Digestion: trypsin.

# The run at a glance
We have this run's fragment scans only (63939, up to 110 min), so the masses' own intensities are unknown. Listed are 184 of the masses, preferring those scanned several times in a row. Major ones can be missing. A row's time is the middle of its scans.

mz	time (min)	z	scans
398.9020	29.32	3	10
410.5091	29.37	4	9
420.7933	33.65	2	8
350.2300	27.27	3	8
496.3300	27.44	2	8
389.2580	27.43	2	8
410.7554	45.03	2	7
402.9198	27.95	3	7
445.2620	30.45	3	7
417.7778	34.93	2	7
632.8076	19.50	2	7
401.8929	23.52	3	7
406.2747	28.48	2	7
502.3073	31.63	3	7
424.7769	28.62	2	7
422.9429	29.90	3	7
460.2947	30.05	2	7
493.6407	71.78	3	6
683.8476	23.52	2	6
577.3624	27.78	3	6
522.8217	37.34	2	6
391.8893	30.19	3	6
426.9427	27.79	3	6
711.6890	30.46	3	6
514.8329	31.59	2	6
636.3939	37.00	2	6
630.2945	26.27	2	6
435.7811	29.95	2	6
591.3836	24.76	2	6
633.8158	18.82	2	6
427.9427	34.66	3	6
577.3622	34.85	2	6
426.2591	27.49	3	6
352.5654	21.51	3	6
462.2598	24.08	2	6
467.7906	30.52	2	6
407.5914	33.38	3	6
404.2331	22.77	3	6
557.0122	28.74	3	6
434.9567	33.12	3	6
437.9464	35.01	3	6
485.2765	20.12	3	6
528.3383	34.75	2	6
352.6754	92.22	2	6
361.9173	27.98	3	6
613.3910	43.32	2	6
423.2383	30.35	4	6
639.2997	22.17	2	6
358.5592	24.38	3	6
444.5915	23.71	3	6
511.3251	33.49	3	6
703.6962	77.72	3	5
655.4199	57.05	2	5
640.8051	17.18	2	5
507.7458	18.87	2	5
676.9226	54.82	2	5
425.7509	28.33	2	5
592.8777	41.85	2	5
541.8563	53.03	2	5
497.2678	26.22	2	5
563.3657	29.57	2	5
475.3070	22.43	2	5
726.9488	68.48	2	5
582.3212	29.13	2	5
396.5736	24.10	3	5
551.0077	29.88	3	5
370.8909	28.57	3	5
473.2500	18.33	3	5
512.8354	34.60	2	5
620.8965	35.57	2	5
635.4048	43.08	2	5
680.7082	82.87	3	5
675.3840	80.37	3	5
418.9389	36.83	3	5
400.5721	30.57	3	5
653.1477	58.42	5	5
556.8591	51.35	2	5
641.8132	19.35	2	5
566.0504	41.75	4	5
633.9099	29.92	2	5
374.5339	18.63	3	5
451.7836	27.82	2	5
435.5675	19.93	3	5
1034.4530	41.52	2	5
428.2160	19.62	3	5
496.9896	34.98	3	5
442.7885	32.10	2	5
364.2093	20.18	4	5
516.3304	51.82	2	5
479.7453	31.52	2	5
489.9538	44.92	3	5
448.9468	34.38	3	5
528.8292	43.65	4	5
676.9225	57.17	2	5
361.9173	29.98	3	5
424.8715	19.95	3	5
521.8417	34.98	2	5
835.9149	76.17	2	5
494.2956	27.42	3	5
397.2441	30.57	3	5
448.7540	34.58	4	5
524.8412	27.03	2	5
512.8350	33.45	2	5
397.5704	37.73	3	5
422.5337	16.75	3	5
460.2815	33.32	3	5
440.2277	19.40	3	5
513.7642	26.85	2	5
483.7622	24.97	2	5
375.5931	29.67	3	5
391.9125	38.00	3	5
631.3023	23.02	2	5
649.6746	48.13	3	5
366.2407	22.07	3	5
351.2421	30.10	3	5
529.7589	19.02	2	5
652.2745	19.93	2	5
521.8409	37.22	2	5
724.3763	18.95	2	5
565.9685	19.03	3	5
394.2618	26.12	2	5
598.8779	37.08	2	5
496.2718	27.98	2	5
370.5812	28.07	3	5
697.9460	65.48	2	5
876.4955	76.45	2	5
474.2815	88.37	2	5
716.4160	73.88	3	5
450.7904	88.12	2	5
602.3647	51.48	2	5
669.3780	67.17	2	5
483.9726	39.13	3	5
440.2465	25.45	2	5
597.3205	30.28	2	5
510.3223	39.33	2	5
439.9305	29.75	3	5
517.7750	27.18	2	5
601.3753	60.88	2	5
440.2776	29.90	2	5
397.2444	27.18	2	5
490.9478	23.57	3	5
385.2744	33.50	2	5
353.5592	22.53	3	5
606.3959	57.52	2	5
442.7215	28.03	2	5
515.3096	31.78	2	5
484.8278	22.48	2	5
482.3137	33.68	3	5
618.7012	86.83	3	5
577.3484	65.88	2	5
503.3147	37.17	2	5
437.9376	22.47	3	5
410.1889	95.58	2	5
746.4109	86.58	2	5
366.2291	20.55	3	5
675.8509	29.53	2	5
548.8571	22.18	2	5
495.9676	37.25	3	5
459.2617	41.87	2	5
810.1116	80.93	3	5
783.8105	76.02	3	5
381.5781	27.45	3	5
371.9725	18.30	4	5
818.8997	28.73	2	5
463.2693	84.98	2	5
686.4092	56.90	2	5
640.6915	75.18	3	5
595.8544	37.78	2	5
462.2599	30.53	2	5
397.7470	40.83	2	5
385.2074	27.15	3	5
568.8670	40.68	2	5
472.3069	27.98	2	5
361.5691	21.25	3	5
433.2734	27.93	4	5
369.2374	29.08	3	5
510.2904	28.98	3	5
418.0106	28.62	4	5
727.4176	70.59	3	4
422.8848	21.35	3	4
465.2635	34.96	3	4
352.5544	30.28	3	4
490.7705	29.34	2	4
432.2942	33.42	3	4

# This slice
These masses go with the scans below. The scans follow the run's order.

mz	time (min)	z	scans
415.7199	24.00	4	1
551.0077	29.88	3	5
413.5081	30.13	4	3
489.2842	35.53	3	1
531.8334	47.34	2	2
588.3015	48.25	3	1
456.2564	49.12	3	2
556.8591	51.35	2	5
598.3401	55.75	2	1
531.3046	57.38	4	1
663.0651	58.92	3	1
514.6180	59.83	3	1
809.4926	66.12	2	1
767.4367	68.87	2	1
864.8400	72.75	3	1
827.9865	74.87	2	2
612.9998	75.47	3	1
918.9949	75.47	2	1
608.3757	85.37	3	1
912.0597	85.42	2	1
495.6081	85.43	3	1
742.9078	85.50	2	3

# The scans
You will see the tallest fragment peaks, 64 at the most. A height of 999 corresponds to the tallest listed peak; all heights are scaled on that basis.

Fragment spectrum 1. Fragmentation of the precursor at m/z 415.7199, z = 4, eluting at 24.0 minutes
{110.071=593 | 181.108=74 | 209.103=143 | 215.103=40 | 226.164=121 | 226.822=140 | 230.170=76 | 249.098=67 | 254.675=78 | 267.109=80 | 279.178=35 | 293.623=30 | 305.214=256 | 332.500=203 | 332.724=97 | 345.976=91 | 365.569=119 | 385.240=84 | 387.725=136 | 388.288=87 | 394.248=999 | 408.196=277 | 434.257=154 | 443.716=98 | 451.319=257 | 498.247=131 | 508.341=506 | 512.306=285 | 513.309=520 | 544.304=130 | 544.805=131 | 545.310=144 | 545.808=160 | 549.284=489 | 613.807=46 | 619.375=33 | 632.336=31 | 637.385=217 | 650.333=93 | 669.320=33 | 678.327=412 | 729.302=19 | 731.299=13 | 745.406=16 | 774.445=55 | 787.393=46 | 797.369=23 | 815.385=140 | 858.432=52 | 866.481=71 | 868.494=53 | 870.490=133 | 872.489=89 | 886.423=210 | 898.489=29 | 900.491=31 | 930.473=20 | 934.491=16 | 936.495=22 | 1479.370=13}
Proposed peptide: (+304.21)-EDEHAHEGK(+304.21)
Conf.: high
Not ruled out: nothing close
Peak assignments: 110.071 = immonium H, 181.108 = internal HA-28, 209.103 = internal HA, 226.164 = y1(2+), 249.098 = internal EH-18, 254.675 = y2(2+), 267.109 = internal EH, 305.214 = whole tag, 387.725 = y4(2+), 408.196 = b4(2+), 434.257 = b1, 443.716 = b5(2+), 451.319 = y1, 508.341 = y2, 549.284 = b2, 613.807 = y8(2+), 619.375 = y3-18, 637.385 = y3, 650.333 = a3, 678.327 = b3, 774.445 = y4, 787.393 = a4, 797.369 = b4-18, 815.385 = b4, 858.432 = a5, 886.423 = b5

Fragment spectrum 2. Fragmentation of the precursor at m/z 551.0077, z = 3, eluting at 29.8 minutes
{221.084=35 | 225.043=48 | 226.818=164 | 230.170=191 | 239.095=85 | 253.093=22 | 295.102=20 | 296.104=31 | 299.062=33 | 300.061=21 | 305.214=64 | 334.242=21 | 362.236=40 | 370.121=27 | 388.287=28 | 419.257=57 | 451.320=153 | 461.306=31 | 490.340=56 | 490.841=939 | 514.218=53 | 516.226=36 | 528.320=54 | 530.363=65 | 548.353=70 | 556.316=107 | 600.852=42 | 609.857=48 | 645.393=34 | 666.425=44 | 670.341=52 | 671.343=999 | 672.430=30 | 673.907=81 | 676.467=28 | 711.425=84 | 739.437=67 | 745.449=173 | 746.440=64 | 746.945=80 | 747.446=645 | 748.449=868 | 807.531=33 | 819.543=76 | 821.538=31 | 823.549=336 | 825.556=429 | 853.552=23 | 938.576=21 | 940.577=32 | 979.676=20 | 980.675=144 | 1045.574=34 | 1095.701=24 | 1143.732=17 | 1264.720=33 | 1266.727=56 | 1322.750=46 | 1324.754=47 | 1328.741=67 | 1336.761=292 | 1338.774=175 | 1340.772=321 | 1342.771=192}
Proposed peptide: (+304.21)-GGHDPK(+304.21)K(+304.21)
Conf.: high
Not ruled out: nothing close
Peak assignments: 305.214 = whole tag, 334.242 = a1, 362.236 = b1, 419.257 = b2, 451.320 = y1, 490.841 = y3(2+), 528.320 = a3, 548.353 = y4(2+), 556.316 = b3, 600.852 = b6(2+), 645.393 = y6(2+), 671.343 = b4, 980.675 = y3, 1095.701 = y4

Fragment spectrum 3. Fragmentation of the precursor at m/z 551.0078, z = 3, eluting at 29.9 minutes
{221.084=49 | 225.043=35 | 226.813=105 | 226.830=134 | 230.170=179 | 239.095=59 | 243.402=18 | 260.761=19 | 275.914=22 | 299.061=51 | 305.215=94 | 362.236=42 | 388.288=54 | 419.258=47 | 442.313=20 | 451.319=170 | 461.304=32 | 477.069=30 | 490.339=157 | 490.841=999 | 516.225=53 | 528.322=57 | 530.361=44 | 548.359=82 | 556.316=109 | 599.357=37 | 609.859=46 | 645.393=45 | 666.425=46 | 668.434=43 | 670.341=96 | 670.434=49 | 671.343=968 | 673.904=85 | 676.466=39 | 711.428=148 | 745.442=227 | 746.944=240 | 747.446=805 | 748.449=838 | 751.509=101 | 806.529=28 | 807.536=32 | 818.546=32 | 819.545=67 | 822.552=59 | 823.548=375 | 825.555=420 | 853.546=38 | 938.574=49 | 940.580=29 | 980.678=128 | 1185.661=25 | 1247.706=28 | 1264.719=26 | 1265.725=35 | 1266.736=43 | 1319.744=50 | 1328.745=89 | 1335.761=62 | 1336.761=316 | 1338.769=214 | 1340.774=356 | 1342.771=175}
The same precursor as scan 2 and at about the same time. The peaks in common include that scan's b2, b3, b4, y1, y3, y3(2+), y4(2+) and y6(2+).
Proposed peptide: (+304.21)-GGHDPK(+304.21)K(+304.21)
Conf.: high
Not ruled out: nothing close
Peak assignments: 305.215 = whole tag, 362.236 = b1, 419.258 = b2, 442.313 = y2(2+), 451.319 = y1, 490.841 = y3(2+), 528.322 = a3, 548.359 = y4(2+), 556.316 = b3, 645.393 = y6(2+), 671.343 = b4, 980.678 = y3

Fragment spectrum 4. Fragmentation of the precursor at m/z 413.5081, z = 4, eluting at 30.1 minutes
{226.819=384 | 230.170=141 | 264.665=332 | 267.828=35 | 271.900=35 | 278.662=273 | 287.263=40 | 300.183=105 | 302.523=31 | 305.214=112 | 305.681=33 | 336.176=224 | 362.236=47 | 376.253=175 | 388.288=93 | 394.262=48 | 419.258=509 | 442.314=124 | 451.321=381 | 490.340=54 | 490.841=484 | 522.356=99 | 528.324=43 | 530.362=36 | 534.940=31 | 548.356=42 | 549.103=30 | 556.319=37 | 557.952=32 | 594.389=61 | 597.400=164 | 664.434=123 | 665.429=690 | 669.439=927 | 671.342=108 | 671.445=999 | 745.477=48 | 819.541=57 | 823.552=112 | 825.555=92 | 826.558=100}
The same neutral mass as scan 3, at another charge and at about the same time. Shared peaks include scan 3's b1, b2, b3, b4, y1, y2(2+), y3(2+) and y4(2+).
Proposed peptide: (+304.21)-GGHDPK(+304.21)K(+304.21)
Conf.: high
Not ruled out: nothing close
Peak assignments: 278.662 = b3(2+), 305.214 = whole tag, 336.176 = b4(2+), 362.236 = b1, 419.258 = b2, 442.314 = y2(2+), 451.321 = y1, 490.841 = y3(2+), 528.324 = a3, 548.356 = y4(2+), 556.319 = b3, 671.342 = b4

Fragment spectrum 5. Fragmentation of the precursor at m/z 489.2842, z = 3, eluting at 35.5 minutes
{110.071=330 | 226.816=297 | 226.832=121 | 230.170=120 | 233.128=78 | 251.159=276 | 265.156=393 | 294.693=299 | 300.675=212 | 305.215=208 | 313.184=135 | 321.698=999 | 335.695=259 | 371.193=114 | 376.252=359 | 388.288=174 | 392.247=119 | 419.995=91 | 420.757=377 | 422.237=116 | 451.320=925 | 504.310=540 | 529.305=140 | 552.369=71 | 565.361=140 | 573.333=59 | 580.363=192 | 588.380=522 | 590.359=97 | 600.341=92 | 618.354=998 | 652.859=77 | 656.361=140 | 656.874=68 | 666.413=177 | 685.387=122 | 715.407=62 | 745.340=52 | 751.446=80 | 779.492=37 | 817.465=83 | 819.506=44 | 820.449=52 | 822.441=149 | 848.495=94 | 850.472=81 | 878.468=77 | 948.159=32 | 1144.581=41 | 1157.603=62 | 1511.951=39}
Proposed peptide: (+304.21)-AQNPYHK(+304.21)
Conf.: high
Not ruled out: nothing close
Peak assignments: 110.071 = immonium H, 294.693 = y2(2+), 305.215 = whole tag, 376.252 = b1, 451.320 = y1, 504.310 = b2, 588.380 = y2, 590.359 = a3, 600.341 = b3-18, 618.354 = b3, 715.407 = b4, 751.446 = y3, 848.495 = y4, 850.472 = a5, 878.468 = b5

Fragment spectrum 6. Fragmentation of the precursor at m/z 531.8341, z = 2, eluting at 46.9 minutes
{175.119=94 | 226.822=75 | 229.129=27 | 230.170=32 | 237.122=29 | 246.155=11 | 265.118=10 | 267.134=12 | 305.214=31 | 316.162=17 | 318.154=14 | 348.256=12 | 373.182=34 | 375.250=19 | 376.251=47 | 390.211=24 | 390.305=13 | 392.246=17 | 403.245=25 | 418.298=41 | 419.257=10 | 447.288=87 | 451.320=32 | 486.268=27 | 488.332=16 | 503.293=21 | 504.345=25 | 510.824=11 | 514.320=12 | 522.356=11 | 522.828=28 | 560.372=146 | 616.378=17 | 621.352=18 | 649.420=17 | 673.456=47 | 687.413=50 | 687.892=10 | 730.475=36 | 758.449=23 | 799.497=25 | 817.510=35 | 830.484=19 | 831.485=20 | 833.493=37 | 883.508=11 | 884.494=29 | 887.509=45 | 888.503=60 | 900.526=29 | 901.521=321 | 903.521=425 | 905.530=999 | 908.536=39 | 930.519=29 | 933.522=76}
Proposed peptide: (+304.21)-AAIIGSAR
Conf.: high
Not ruled out: nothing close
Peak assignments: 175.119 = y1, 229.129 = y2-17, 246.155 = y2, 305.214 = whole tag, 316.162 = y3-17, 348.256 = a1, 373.182 = y4-17, 376.251 = b1, 390.211 = y4, 447.288 = b2, 486.268 = y5-17, 503.293 = y5, 522.828 = prec-18(2+), 560.372 = b3, 616.378 = y6, 673.456 = b4, 687.413 = y7, 730.475 = b5, 799.497 = b6-18, 817.510 = b6

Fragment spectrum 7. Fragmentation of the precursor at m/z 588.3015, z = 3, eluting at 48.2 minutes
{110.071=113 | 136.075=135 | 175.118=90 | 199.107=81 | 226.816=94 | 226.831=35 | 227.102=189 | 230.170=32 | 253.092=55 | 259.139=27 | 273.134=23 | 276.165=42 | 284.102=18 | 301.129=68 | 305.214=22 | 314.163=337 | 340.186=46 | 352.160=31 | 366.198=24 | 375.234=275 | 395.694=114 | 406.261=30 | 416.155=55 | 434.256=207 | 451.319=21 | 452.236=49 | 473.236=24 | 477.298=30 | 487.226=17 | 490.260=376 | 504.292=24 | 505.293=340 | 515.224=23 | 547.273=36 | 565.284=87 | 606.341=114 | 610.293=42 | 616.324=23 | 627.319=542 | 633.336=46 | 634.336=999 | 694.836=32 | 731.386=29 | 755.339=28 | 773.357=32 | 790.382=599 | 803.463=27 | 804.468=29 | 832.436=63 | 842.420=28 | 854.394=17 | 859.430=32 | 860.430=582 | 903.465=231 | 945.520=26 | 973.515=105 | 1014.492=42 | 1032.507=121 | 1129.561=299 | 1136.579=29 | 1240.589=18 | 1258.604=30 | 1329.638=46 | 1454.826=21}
Proposed peptide: (+304.21)-EAEPEIYHDVTR
Conf.: high
Not ruled out: nothing close
Peak assignments: 110.071 = immonium H, 136.075 = immonium Y, 175.118 = y1, 199.107 = internal EP-28, 227.102 = internal EP, 253.092 = internal HD, 259.139 = y2-17, 273.134 = internal YH-28, 276.165 = y2, 301.129 = internal YH, 305.214 = whole tag, 314.163 = y5(2+), 340.186 = internal PEI, 352.160 = internal HDV, 375.234 = y3, 395.694 = y6(2+), 406.261 = a1, 416.155 = internal YHD, 434.256 = b1, 452.236 = y7(2+), 473.236 = y4-17, 477.298 = a2, 490.260 = y4, 505.293 = b2, 515.224 = internal YHDV, 565.284 = y9(2+), 606.341 = a3, 610.293 = y5-17, 616.324 = b3-18, 627.319 = y5, 634.336 = b3, 694.836 = b9(2+), 731.386 = b4, 755.339 = internal PEIYHD, 773.357 = y6-17, 790.382 = y6, 832.436 = a5, 842.420 = b5-18, 860.430 = b5, 903.465 = y7, 945.520 = a6, 973.515 = b6, 1014.492 = y8-18, 1032.507 = y8, 1129.561 = y9, 1136.579 = b7, 1240.589 = y10-18, 1258.604 = y10, 1329.638 = y11

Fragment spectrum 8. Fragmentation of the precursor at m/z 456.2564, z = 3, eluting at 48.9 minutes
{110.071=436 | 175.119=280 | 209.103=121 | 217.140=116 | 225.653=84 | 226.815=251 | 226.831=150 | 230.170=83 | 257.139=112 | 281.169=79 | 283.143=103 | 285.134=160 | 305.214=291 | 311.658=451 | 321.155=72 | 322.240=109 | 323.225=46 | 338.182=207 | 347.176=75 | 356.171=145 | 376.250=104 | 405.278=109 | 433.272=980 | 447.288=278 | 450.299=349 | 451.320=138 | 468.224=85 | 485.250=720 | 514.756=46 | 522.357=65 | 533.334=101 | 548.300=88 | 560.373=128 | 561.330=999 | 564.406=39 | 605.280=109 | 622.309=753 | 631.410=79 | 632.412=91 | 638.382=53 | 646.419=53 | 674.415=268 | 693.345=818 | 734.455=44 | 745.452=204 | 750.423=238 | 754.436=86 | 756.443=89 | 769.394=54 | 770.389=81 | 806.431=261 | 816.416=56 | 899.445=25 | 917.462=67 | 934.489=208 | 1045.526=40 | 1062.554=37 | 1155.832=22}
Proposed peptide: (+304.21)-QQLAHFYR
Conf.: high
Not ruled out: nothing close
Peak assignments: 110.071 = immonium H, 175.119 = y1, 209.103 = internal AH, 257.139 = internal HF-28, 285.134 = internal HF, 305.214 = whole tag, 311.658 = y4(2+), 321.155 = y2-17, 338.182 = y2, 347.176 = y5(2+), 356.171 = internal AHF, 405.278 = a1, 433.272 = b1, 468.224 = y3-17, 485.250 = y3, 533.334 = a2, 561.330 = b2, 605.280 = y4-17, 622.309 = y4, 646.419 = a3, 674.415 = b3, 693.345 = y5, 745.452 = b4, 806.431 = y6, 917.462 = y7-17, 934.489 = y7

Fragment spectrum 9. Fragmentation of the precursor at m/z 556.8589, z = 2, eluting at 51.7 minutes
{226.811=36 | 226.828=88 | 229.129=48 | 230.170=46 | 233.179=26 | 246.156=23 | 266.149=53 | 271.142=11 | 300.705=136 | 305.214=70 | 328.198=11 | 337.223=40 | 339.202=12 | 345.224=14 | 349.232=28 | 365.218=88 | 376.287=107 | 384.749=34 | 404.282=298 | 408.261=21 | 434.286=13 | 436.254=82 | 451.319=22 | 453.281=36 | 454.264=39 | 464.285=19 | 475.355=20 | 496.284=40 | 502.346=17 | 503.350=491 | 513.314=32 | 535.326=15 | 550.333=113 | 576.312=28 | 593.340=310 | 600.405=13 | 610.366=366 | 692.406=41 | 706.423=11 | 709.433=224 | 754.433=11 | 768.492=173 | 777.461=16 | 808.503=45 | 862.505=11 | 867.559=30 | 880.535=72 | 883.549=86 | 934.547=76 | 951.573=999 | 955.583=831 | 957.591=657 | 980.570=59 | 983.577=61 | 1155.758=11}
Proposed peptide: (+304.21)-VVPPAVAR
Conf.: fairly high
Not ruled out: nothing close
Peak assignments: 229.129 = y2-17, 246.156 = y2, 266.149 = internal PPA, 305.214 = whole tag, 328.198 = y3-17, 339.202 = internal PAVA, 345.224 = y3, 365.218 = internal VPPA, 376.287 = a1, 404.282 = b1, 436.254 = internal PPAVA, 475.355 = a2, 496.284 = y5-17, 503.350 = b2, 513.314 = y5, 593.340 = y6-17, 600.405 = b3, 610.366 = y6, 692.406 = y7-17, 709.433 = y7, 768.492 = b5, 867.559 = b6

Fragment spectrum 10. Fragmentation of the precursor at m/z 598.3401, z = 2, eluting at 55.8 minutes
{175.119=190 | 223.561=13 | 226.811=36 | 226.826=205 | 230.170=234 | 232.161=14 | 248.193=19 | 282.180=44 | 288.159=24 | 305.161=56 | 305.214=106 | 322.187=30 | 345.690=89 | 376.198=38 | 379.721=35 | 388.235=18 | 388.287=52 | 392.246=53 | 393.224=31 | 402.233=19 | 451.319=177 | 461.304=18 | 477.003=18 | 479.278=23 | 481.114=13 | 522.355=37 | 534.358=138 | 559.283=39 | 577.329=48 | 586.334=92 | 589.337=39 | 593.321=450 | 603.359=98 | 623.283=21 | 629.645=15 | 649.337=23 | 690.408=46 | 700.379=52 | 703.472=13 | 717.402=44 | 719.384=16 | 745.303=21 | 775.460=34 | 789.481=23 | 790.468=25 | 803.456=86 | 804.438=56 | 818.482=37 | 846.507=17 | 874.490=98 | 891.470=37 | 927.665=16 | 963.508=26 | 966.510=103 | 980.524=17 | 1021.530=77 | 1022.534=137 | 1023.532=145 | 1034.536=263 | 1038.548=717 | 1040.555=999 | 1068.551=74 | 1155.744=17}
Proposed peptide: (+304.21)-SSNPLAFR
Conf.: high
Not ruled out: nothing close
Peak assignments: 175.119 = y1, 282.180 = internal PLA, 305.161 = y2-17, 305.214 = whole tag, 322.187 = y2, 376.198 = y3-17, 392.246 = b1, 393.224 = y3, 479.278 = b2, 586.334 = y5-17, 589.337 = prec-18(2+), 593.321 = b3, 603.359 = y5, 700.379 = y6-17, 717.402 = y6, 775.460 = a5, 803.456 = b5, 804.438 = y7, 874.490 = b6

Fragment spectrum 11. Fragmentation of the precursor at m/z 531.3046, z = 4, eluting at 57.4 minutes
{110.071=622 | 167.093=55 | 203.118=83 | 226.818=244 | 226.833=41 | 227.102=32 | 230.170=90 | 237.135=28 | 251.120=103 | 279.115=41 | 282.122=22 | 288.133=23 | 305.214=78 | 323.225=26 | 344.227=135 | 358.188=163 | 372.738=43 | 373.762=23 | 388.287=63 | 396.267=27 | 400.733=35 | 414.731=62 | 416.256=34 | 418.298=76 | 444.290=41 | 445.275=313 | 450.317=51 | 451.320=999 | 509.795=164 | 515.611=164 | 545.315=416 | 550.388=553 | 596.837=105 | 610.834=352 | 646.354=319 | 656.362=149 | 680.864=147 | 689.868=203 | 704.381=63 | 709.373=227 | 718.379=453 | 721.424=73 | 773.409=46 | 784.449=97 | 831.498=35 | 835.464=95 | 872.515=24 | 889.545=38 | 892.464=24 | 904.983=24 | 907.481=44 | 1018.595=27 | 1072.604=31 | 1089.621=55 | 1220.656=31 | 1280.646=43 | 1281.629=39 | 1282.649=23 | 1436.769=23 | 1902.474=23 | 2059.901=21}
Proposed peptide: (+304.21)-RISLDEAMASGHVK(+304.21)
Conf.: high
Not ruled out: nothing close
Peak assignments: 110.071 = immonium H, 237.135 = internal HV, 282.122 = internal SGH, 305.214 = whole tag, 344.227 = y3(2+), 372.738 = y4(2+), 416.256 = y5(2+), 445.275 = b5(2+), 451.320 = y1, 509.795 = b6(2+), 545.315 = b7(2+), 550.388 = y2, 610.834 = b8(2+), 646.354 = b9(2+), 680.864 = b10-18(2+), 689.868 = b10(2+), 709.373 = b11-18(2+), 718.379 = b11(2+), 831.498 = y5, 872.515 = b5-17, 889.545 = b5, 1072.604 = b7-17, 1089.621 = b7, 1220.656 = b8

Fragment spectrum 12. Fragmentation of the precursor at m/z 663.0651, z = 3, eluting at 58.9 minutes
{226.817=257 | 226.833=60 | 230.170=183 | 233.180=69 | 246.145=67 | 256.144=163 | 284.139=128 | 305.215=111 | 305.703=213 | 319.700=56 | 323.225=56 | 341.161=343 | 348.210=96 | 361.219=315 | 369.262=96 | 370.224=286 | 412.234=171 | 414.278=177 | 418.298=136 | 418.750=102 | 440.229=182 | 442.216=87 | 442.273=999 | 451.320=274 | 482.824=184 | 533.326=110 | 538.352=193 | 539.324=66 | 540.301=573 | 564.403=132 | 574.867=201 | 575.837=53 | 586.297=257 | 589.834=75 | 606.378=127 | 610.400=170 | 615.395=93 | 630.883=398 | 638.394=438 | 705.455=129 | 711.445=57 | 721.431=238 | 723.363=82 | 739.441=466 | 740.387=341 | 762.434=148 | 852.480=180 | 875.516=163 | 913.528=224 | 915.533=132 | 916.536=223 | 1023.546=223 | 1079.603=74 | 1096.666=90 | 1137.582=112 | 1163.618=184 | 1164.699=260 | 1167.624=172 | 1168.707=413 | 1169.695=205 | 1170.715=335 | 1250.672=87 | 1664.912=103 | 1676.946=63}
Proposed peptide: (+304.21)-K(+304.21)INPSVPPELER
Conf.: fairly high
Not ruled out: nothing close
Peak assignments: 305.215 = whole tag, 369.262 = b1(2+), 482.824 = b3(2+), 574.867 = b5(2+), 615.395 = b6-18(2+), 723.363 = y6-17, 740.387 = y6, 1023.546 = y9, 1137.582 = y10, 1250.672 = y11

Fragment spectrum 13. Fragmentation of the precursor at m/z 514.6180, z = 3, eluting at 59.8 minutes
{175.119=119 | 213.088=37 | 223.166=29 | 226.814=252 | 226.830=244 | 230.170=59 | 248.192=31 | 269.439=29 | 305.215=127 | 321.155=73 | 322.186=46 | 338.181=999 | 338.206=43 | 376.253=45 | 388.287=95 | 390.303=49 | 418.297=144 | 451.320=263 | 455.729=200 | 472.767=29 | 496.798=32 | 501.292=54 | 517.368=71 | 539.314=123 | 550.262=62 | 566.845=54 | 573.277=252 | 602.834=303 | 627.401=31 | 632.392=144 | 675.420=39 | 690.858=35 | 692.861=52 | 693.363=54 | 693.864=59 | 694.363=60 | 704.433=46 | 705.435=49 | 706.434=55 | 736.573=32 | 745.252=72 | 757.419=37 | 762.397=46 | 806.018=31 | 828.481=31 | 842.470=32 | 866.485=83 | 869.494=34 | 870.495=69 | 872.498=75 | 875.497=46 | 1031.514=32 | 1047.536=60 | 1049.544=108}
Proposed peptide: (+304.21)-LVDGRFPDYR
Conf.: high
Not ruled out: nothing close
Peak assignments: 175.119 = y1, 213.088 = internal PD, 305.215 = whole tag, 321.155 = y2-17, 338.181 = y2, 390.303 = a1, 418.297 = b1, 455.729 = y7(2+), 496.798 = b6(2+), 517.368 = b2, 550.262 = y4, 602.834 = b8(2+), 632.392 = b3, 828.481 = b5-17

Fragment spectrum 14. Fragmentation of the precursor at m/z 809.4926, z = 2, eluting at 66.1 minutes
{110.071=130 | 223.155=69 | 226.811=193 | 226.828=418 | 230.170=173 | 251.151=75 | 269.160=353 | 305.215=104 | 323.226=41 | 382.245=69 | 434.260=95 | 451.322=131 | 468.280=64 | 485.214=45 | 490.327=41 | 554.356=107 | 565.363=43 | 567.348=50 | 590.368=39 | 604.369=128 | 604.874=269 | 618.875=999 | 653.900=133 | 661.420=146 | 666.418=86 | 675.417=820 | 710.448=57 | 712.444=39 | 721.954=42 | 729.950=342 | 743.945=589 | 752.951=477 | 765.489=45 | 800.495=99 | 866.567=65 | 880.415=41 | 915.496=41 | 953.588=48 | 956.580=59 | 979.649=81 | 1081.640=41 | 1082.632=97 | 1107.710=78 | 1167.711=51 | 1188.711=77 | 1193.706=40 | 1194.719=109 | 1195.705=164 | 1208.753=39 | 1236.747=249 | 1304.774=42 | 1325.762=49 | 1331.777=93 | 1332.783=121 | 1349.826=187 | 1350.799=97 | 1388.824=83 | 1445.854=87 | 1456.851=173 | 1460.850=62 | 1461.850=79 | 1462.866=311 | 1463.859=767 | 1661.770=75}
Proposed peptide: (+304.21)-EK(+304.21)LQELHI
Conf.: high
Not ruled out: nothing close
Peak assignments: 110.071 = immonium H, 251.151 = y2-18, 269.160 = y2, 305.215 = whole tag, 382.245 = y3, 434.260 = b1, 554.356 = b4(2+), 618.875 = b5(2+), 666.418 = b6-18(2+), 675.417 = b6(2+), 743.945 = b7(2+), 800.495 = prec-18(2+), 866.567 = b2, 979.649 = b3, 1107.710 = b4, 1167.711 = y7-17, 1208.753 = a5, 1236.747 = b5, 1332.783 = b6-17, 1349.826 = b6

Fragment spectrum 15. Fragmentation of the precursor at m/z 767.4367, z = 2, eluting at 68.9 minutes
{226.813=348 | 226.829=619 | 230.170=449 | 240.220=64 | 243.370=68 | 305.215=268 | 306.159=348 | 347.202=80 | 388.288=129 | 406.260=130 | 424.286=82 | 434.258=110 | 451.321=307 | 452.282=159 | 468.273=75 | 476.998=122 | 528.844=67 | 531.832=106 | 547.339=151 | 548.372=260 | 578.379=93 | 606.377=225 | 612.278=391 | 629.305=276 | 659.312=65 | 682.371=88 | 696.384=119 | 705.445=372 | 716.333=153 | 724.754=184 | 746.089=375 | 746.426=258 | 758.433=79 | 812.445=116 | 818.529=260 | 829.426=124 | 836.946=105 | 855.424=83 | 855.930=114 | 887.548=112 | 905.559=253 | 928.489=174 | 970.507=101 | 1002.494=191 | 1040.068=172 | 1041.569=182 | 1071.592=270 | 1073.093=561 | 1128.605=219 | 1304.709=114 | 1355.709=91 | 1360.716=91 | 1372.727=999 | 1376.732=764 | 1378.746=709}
Proposed peptide: (+304.21)-TSLVISPPEMR
Conf.: high
Not ruled out: nothing close
Peak assignments: 305.215 = whole tag, 306.159 = y2, 406.260 = b1, 578.379 = a3, 606.377 = b3, 612.278 = y5-17, 629.305 = y5, 705.445 = b4, 716.333 = y6, 758.433 = prec-18(2+), 818.529 = b5, 829.426 = y7, 887.548 = b6-18, 905.559 = b6, 928.489 = y8, 1041.569 = y9, 1128.605 = y10

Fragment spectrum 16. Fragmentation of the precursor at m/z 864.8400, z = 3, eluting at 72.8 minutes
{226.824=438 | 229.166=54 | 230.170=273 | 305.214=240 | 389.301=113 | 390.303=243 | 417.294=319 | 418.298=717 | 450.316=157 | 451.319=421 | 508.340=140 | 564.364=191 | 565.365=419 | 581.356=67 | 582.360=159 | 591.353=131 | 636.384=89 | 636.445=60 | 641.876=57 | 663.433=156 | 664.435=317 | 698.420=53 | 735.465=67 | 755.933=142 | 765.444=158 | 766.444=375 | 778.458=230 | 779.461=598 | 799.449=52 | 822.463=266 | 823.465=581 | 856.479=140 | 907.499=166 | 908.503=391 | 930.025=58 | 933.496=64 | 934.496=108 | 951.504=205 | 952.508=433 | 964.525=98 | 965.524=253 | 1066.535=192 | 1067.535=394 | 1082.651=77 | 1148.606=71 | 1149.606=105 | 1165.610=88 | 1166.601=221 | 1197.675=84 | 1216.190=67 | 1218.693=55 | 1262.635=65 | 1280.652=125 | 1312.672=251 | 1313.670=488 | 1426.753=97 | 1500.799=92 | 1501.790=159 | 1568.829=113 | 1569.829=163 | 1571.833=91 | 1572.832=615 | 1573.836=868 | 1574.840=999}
Proposed peptide: (+304.21)-SEIK(+304.21)DTIN(+0.98)SFLVQGK(+304.21)
Conf.: fairly high
Not ruled out: nothing close
Peak assignments: 305.214 = whole tag, 451.319 = y1, 508.340 = y2, 591.353 = b5(2+), 641.876 = b6(2+), 698.420 = b7(2+), 735.465 = y4, 755.933 = b8(2+), 799.449 = b9(2+), 1082.651 = y7, 1197.675 = y8

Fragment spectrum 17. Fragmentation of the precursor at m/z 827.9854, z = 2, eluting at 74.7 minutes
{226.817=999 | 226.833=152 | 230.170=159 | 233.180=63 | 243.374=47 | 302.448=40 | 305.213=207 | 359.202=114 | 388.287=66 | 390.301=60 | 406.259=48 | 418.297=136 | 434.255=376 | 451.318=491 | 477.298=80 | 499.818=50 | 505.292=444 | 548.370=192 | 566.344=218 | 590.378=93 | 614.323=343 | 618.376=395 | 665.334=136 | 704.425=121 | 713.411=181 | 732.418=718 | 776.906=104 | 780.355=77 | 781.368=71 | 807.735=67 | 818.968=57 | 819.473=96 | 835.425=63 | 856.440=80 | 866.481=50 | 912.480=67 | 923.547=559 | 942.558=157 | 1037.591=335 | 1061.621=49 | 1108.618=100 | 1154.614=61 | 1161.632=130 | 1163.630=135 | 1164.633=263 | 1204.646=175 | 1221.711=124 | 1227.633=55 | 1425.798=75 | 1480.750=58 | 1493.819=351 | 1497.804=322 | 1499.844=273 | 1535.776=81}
Proposed peptide: (+304.21)-EAINPLFDK(+304.21)
Conf.: high
Not ruled out: nothing close
Peak assignments: 305.213 = whole tag, 406.259 = a1, 434.255 = b1, 451.318 = y1, 477.298 = a2, 505.292 = b2, 566.344 = y2, 590.378 = a3, 618.376 = b3, 704.425 = a4, 713.411 = y3, 732.418 = b4, 819.473 = prec-17(2+), 923.547 = y5, 942.558 = b6, 1037.591 = y6, 1204.646 = b8, 1221.711 = y8

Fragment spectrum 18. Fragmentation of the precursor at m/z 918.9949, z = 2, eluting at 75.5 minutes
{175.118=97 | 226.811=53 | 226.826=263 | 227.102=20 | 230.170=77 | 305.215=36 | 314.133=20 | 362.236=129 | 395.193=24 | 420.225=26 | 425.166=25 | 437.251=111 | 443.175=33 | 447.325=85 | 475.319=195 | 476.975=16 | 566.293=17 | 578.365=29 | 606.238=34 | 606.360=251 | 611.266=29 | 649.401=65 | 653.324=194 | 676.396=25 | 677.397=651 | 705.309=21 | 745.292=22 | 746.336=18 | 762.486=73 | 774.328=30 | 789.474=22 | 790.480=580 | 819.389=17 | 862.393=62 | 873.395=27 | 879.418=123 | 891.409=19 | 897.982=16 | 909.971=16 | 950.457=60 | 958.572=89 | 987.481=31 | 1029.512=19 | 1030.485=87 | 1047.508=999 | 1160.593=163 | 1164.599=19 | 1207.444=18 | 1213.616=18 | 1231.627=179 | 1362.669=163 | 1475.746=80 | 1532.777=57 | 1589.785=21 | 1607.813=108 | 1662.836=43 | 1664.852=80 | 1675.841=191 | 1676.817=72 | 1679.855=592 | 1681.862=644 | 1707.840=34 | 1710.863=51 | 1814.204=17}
Proposed peptide: (+304.21)-GLMAIPAPESEYVR
Conf.: high
Not ruled out: nothing close
Peak assignments: 175.118 = y1, 227.102 = internal PE, 305.215 = whole tag, 314.133 = internal PES, 362.236 = b1, 395.193 = internal PAPE, 420.225 = y3-17, 437.251 = y3, 443.175 = internal PESE, 447.325 = a2, 475.319 = b2, 566.293 = y4, 578.365 = a3, 606.238 = internal PESEY, 606.360 = b3, 611.266 = internal PAPESE, 649.401 = a4, 653.324 = y5, 677.397 = b4, 705.309 = internal PESEYV, 762.486 = a5, 790.480 = b5, 862.393 = y7-17, 879.418 = y7, 950.457 = y8, 958.572 = b7, 1030.485 = y9-17, 1047.508 = y9, 1160.593 = y10, 1213.616 = y11-18, 1231.627 = y11, 1362.669 = y12, 1475.746 = y13

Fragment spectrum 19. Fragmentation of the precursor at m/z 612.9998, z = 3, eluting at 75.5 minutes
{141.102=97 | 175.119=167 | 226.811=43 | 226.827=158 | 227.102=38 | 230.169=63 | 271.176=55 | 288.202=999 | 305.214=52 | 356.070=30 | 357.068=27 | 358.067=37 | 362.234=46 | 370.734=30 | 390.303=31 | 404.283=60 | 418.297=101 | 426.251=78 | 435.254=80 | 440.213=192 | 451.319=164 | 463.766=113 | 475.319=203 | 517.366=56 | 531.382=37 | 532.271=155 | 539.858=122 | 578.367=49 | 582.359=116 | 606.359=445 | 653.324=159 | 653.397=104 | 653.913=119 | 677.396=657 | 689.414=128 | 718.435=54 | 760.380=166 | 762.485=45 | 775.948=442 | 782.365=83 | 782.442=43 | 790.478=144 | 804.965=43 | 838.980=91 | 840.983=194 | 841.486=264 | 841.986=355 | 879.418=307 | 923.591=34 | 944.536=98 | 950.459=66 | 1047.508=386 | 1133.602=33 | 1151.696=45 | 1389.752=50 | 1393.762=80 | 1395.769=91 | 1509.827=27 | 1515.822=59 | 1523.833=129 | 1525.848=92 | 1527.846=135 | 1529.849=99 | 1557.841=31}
The same neutral mass as scan 18, in a different charge state and at about the same time. The peaks in common include scan 18's b3, b4, b5, y1, y5, y7, y8 and y9.
Proposed peptide: (+304.21)-GLMAIPAPESEYVR
Conf.: high
Not ruled out: nothing close
Peak assignments: 175.119 = y1, 305.214 = whole tag, 362.234 = b1, 440.213 = y7(2+), 475.319 = b2, 578.367 = a3, 606.359 = b3, 653.324 = y5, 677.396 = b4, 762.485 = a5, 782.365 = y6, 790.478 = b5, 879.418 = y7, 950.459 = y8, 1047.508 = y9
Likely interfering peptide: (+304.21)-VLDGPTGLEAMK(+304.21) (3+, m/z 613.69): 451.319 = y1, 517.366 = b2, 582.359 = y2, 653.397 = y3, 689.414 = b4, 782.442 = y4, 944.536 = b7

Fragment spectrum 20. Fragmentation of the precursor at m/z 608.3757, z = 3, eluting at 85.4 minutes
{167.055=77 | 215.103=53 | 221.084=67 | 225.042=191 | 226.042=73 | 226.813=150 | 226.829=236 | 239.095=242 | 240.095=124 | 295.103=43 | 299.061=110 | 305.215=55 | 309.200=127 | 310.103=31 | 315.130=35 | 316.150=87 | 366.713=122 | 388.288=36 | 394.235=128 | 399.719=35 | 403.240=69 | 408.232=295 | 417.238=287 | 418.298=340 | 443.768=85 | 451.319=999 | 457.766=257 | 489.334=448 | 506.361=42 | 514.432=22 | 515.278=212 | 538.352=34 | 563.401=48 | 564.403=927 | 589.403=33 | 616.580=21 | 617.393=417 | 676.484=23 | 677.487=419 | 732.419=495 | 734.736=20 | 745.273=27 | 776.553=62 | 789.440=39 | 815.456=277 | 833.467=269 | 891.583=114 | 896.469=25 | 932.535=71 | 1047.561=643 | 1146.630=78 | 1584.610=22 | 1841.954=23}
Proposed peptide: (+304.21)-LAQDTVDVLLK(+304.21)
Conf.: high
Not ruled out: nothing close
Peak assignments: 215.103 = internal VD, 305.215 = whole tag, 315.130 = internal AQD, 316.150 = internal DTV, 418.298 = b1, 451.319 = y1, 489.334 = b2, 564.403 = y2, 589.403 = a3, 617.393 = b3, 677.487 = y3, 732.419 = b4, 776.553 = y4, 815.456 = b5-18, 833.467 = b5, 891.583 = y5, 932.535 = b6, 1047.561 = b7, 1146.630 = b8

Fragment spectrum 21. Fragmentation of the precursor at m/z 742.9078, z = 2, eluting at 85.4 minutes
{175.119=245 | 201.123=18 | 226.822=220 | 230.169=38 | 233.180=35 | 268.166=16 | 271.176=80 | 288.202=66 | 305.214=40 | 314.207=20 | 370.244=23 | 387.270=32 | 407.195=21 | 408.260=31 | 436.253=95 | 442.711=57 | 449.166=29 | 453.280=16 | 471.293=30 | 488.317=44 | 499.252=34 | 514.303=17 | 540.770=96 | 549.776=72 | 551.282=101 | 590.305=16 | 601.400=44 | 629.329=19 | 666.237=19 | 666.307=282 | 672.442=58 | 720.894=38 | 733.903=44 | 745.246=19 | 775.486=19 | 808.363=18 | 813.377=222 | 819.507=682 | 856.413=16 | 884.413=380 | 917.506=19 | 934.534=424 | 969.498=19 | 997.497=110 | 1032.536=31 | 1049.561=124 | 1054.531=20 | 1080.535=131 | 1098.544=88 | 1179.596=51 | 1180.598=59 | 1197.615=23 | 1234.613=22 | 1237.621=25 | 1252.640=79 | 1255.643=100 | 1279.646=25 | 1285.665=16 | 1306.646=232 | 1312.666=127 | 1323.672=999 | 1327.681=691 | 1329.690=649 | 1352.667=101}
Proposed peptide: (+304.21)-MDDFALTVLR
Conf.: high
Not ruled out: nothing close
Peak assignments: 175.119 = y1, 201.123 = internal TV, 271.176 = y2-17, 288.202 = y2, 305.214 = whole tag, 314.207 = internal LTV, 370.244 = y3-17, 387.270 = y3, 408.260 = a1, 436.253 = b1, 449.166 = internal DDFA, 471.293 = y4-17, 488.317 = y4, 551.282 = b2, 601.400 = y5, 666.307 = b3, 672.442 = y6, 733.903 = prec-18(2+), 813.377 = b4, 819.507 = y7, 856.413 = a5, 884.413 = b5, 917.506 = y8-17, 934.534 = y8, 969.498 = a6, 997.497 = b6, 1032.536 = y9-17, 1049.561 = y9, 1080.535 = b7-18, 1098.544 = b7, 1179.596 = b8-18, 1180.598 = b8-18 13C, 1197.615 = b8

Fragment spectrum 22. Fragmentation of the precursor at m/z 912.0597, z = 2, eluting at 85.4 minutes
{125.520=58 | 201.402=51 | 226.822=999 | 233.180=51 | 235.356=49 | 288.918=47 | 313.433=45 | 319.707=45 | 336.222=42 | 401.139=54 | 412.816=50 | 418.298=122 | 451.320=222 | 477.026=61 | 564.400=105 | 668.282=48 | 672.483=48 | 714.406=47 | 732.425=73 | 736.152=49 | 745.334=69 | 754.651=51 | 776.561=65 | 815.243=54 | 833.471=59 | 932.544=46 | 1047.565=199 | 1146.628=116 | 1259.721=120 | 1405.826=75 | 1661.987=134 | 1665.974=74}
Same neutral mass as scan 20, at another charge and at about the same time. Shared peaks include scan 20's b4, b5, b6, b7, b8, y1, y2 and y4.
Proposed peptide: (+304.21)-LAQDTVDVLLK(+304.21)
Conf.: high
Not ruled out: nothing close
Peak assignments: 418.298 = b1, 451.320 = y1, 564.400 = y2, 714.406 = b4-18, 732.425 = b4, 776.561 = y4, 833.471 = b5, 932.544 = b6, 1047.565 = b7, 1146.628 = b8, 1259.721 = b9, 1405.826 = y10

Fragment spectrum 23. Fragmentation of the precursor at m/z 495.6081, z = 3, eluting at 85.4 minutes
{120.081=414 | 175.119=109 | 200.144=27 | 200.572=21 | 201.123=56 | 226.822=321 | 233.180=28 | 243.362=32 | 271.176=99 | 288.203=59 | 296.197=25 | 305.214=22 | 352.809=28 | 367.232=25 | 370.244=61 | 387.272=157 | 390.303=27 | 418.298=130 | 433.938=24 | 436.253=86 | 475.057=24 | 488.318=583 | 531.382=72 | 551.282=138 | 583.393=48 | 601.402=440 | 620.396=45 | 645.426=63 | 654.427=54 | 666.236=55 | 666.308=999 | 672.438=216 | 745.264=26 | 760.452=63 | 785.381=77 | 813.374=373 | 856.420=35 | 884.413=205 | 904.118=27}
Same neutral mass as scan 21, in a different charge state and at about the same time. The peaks in common include that scan's b4, b5, y1, y2, y3, y4, y5 and y6.
Proposed peptide: (+304.21)-MDDFALTVLR
Conf.: high
Not ruled out: nothing close
Peak assignments: 120.081 = immonium F, 175.119 = y1, 201.123 = internal TV, 271.176 = y2-17, 288.203 = y2, 305.214 = whole tag, 370.244 = y3-17, 387.272 = y3, 436.253 = b1, 488.318 = y4, 551.282 = b2, 583.393 = y5-18, 601.402 = y5, 654.427 = y6-18, 666.308 = b3, 672.438 = y6, 785.381 = a4, 813.374 = b4, 856.420 = a5, 884.413 = b5

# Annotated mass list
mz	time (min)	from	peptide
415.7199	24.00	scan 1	(+304.21)-EDEHAHEGK(+304.21)
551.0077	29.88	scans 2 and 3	(+304.21)-GGHDPK(+304.21)K(+304.21)
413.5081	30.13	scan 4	(+304.21)-GGHDPK(+304.21)K(+304.21)
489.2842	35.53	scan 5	(+304.21)-AQNPYHK(+304.21)
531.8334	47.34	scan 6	(+304.21)-AAIIGSAR
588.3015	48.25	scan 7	(+304.21)-EAEPEIYHDVTR
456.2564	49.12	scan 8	(+304.21)-QQLAHFYR
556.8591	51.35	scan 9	(+304.21)-VVPPAVAR
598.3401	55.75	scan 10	(+304.21)-SSNPLAFR
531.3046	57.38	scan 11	(+304.21)-RISLDEAMASGHVK(+304.21)
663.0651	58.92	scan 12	(+304.21)-K(+304.21)INPSVPPELER
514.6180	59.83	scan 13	(+304.21)-LVDGRFPDYR
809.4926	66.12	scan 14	(+304.21)-EK(+304.21)LQELHI
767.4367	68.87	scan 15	(+304.21)-TSLVISPPEMR
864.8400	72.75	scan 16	(+304.21)-SEIK(+304.21)DTIN(+0.98)SFLVQGK(+304.21)
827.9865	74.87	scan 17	(+304.21)-EAINPLFDK(+304.21)
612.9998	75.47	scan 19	(+304.21)-GLMAIPAPESEYVR
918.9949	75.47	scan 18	(+304.21)-GLMAIPAPESEYVR
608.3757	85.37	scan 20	(+304.21)-LAQDTVDVLLK(+304.21)
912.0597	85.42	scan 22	(+304.21)-LAQDTVDVLLK(+304.21)
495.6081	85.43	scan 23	(+304.21)-MDDFALTVLR
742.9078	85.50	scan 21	(+304.21)-MDDFALTVLR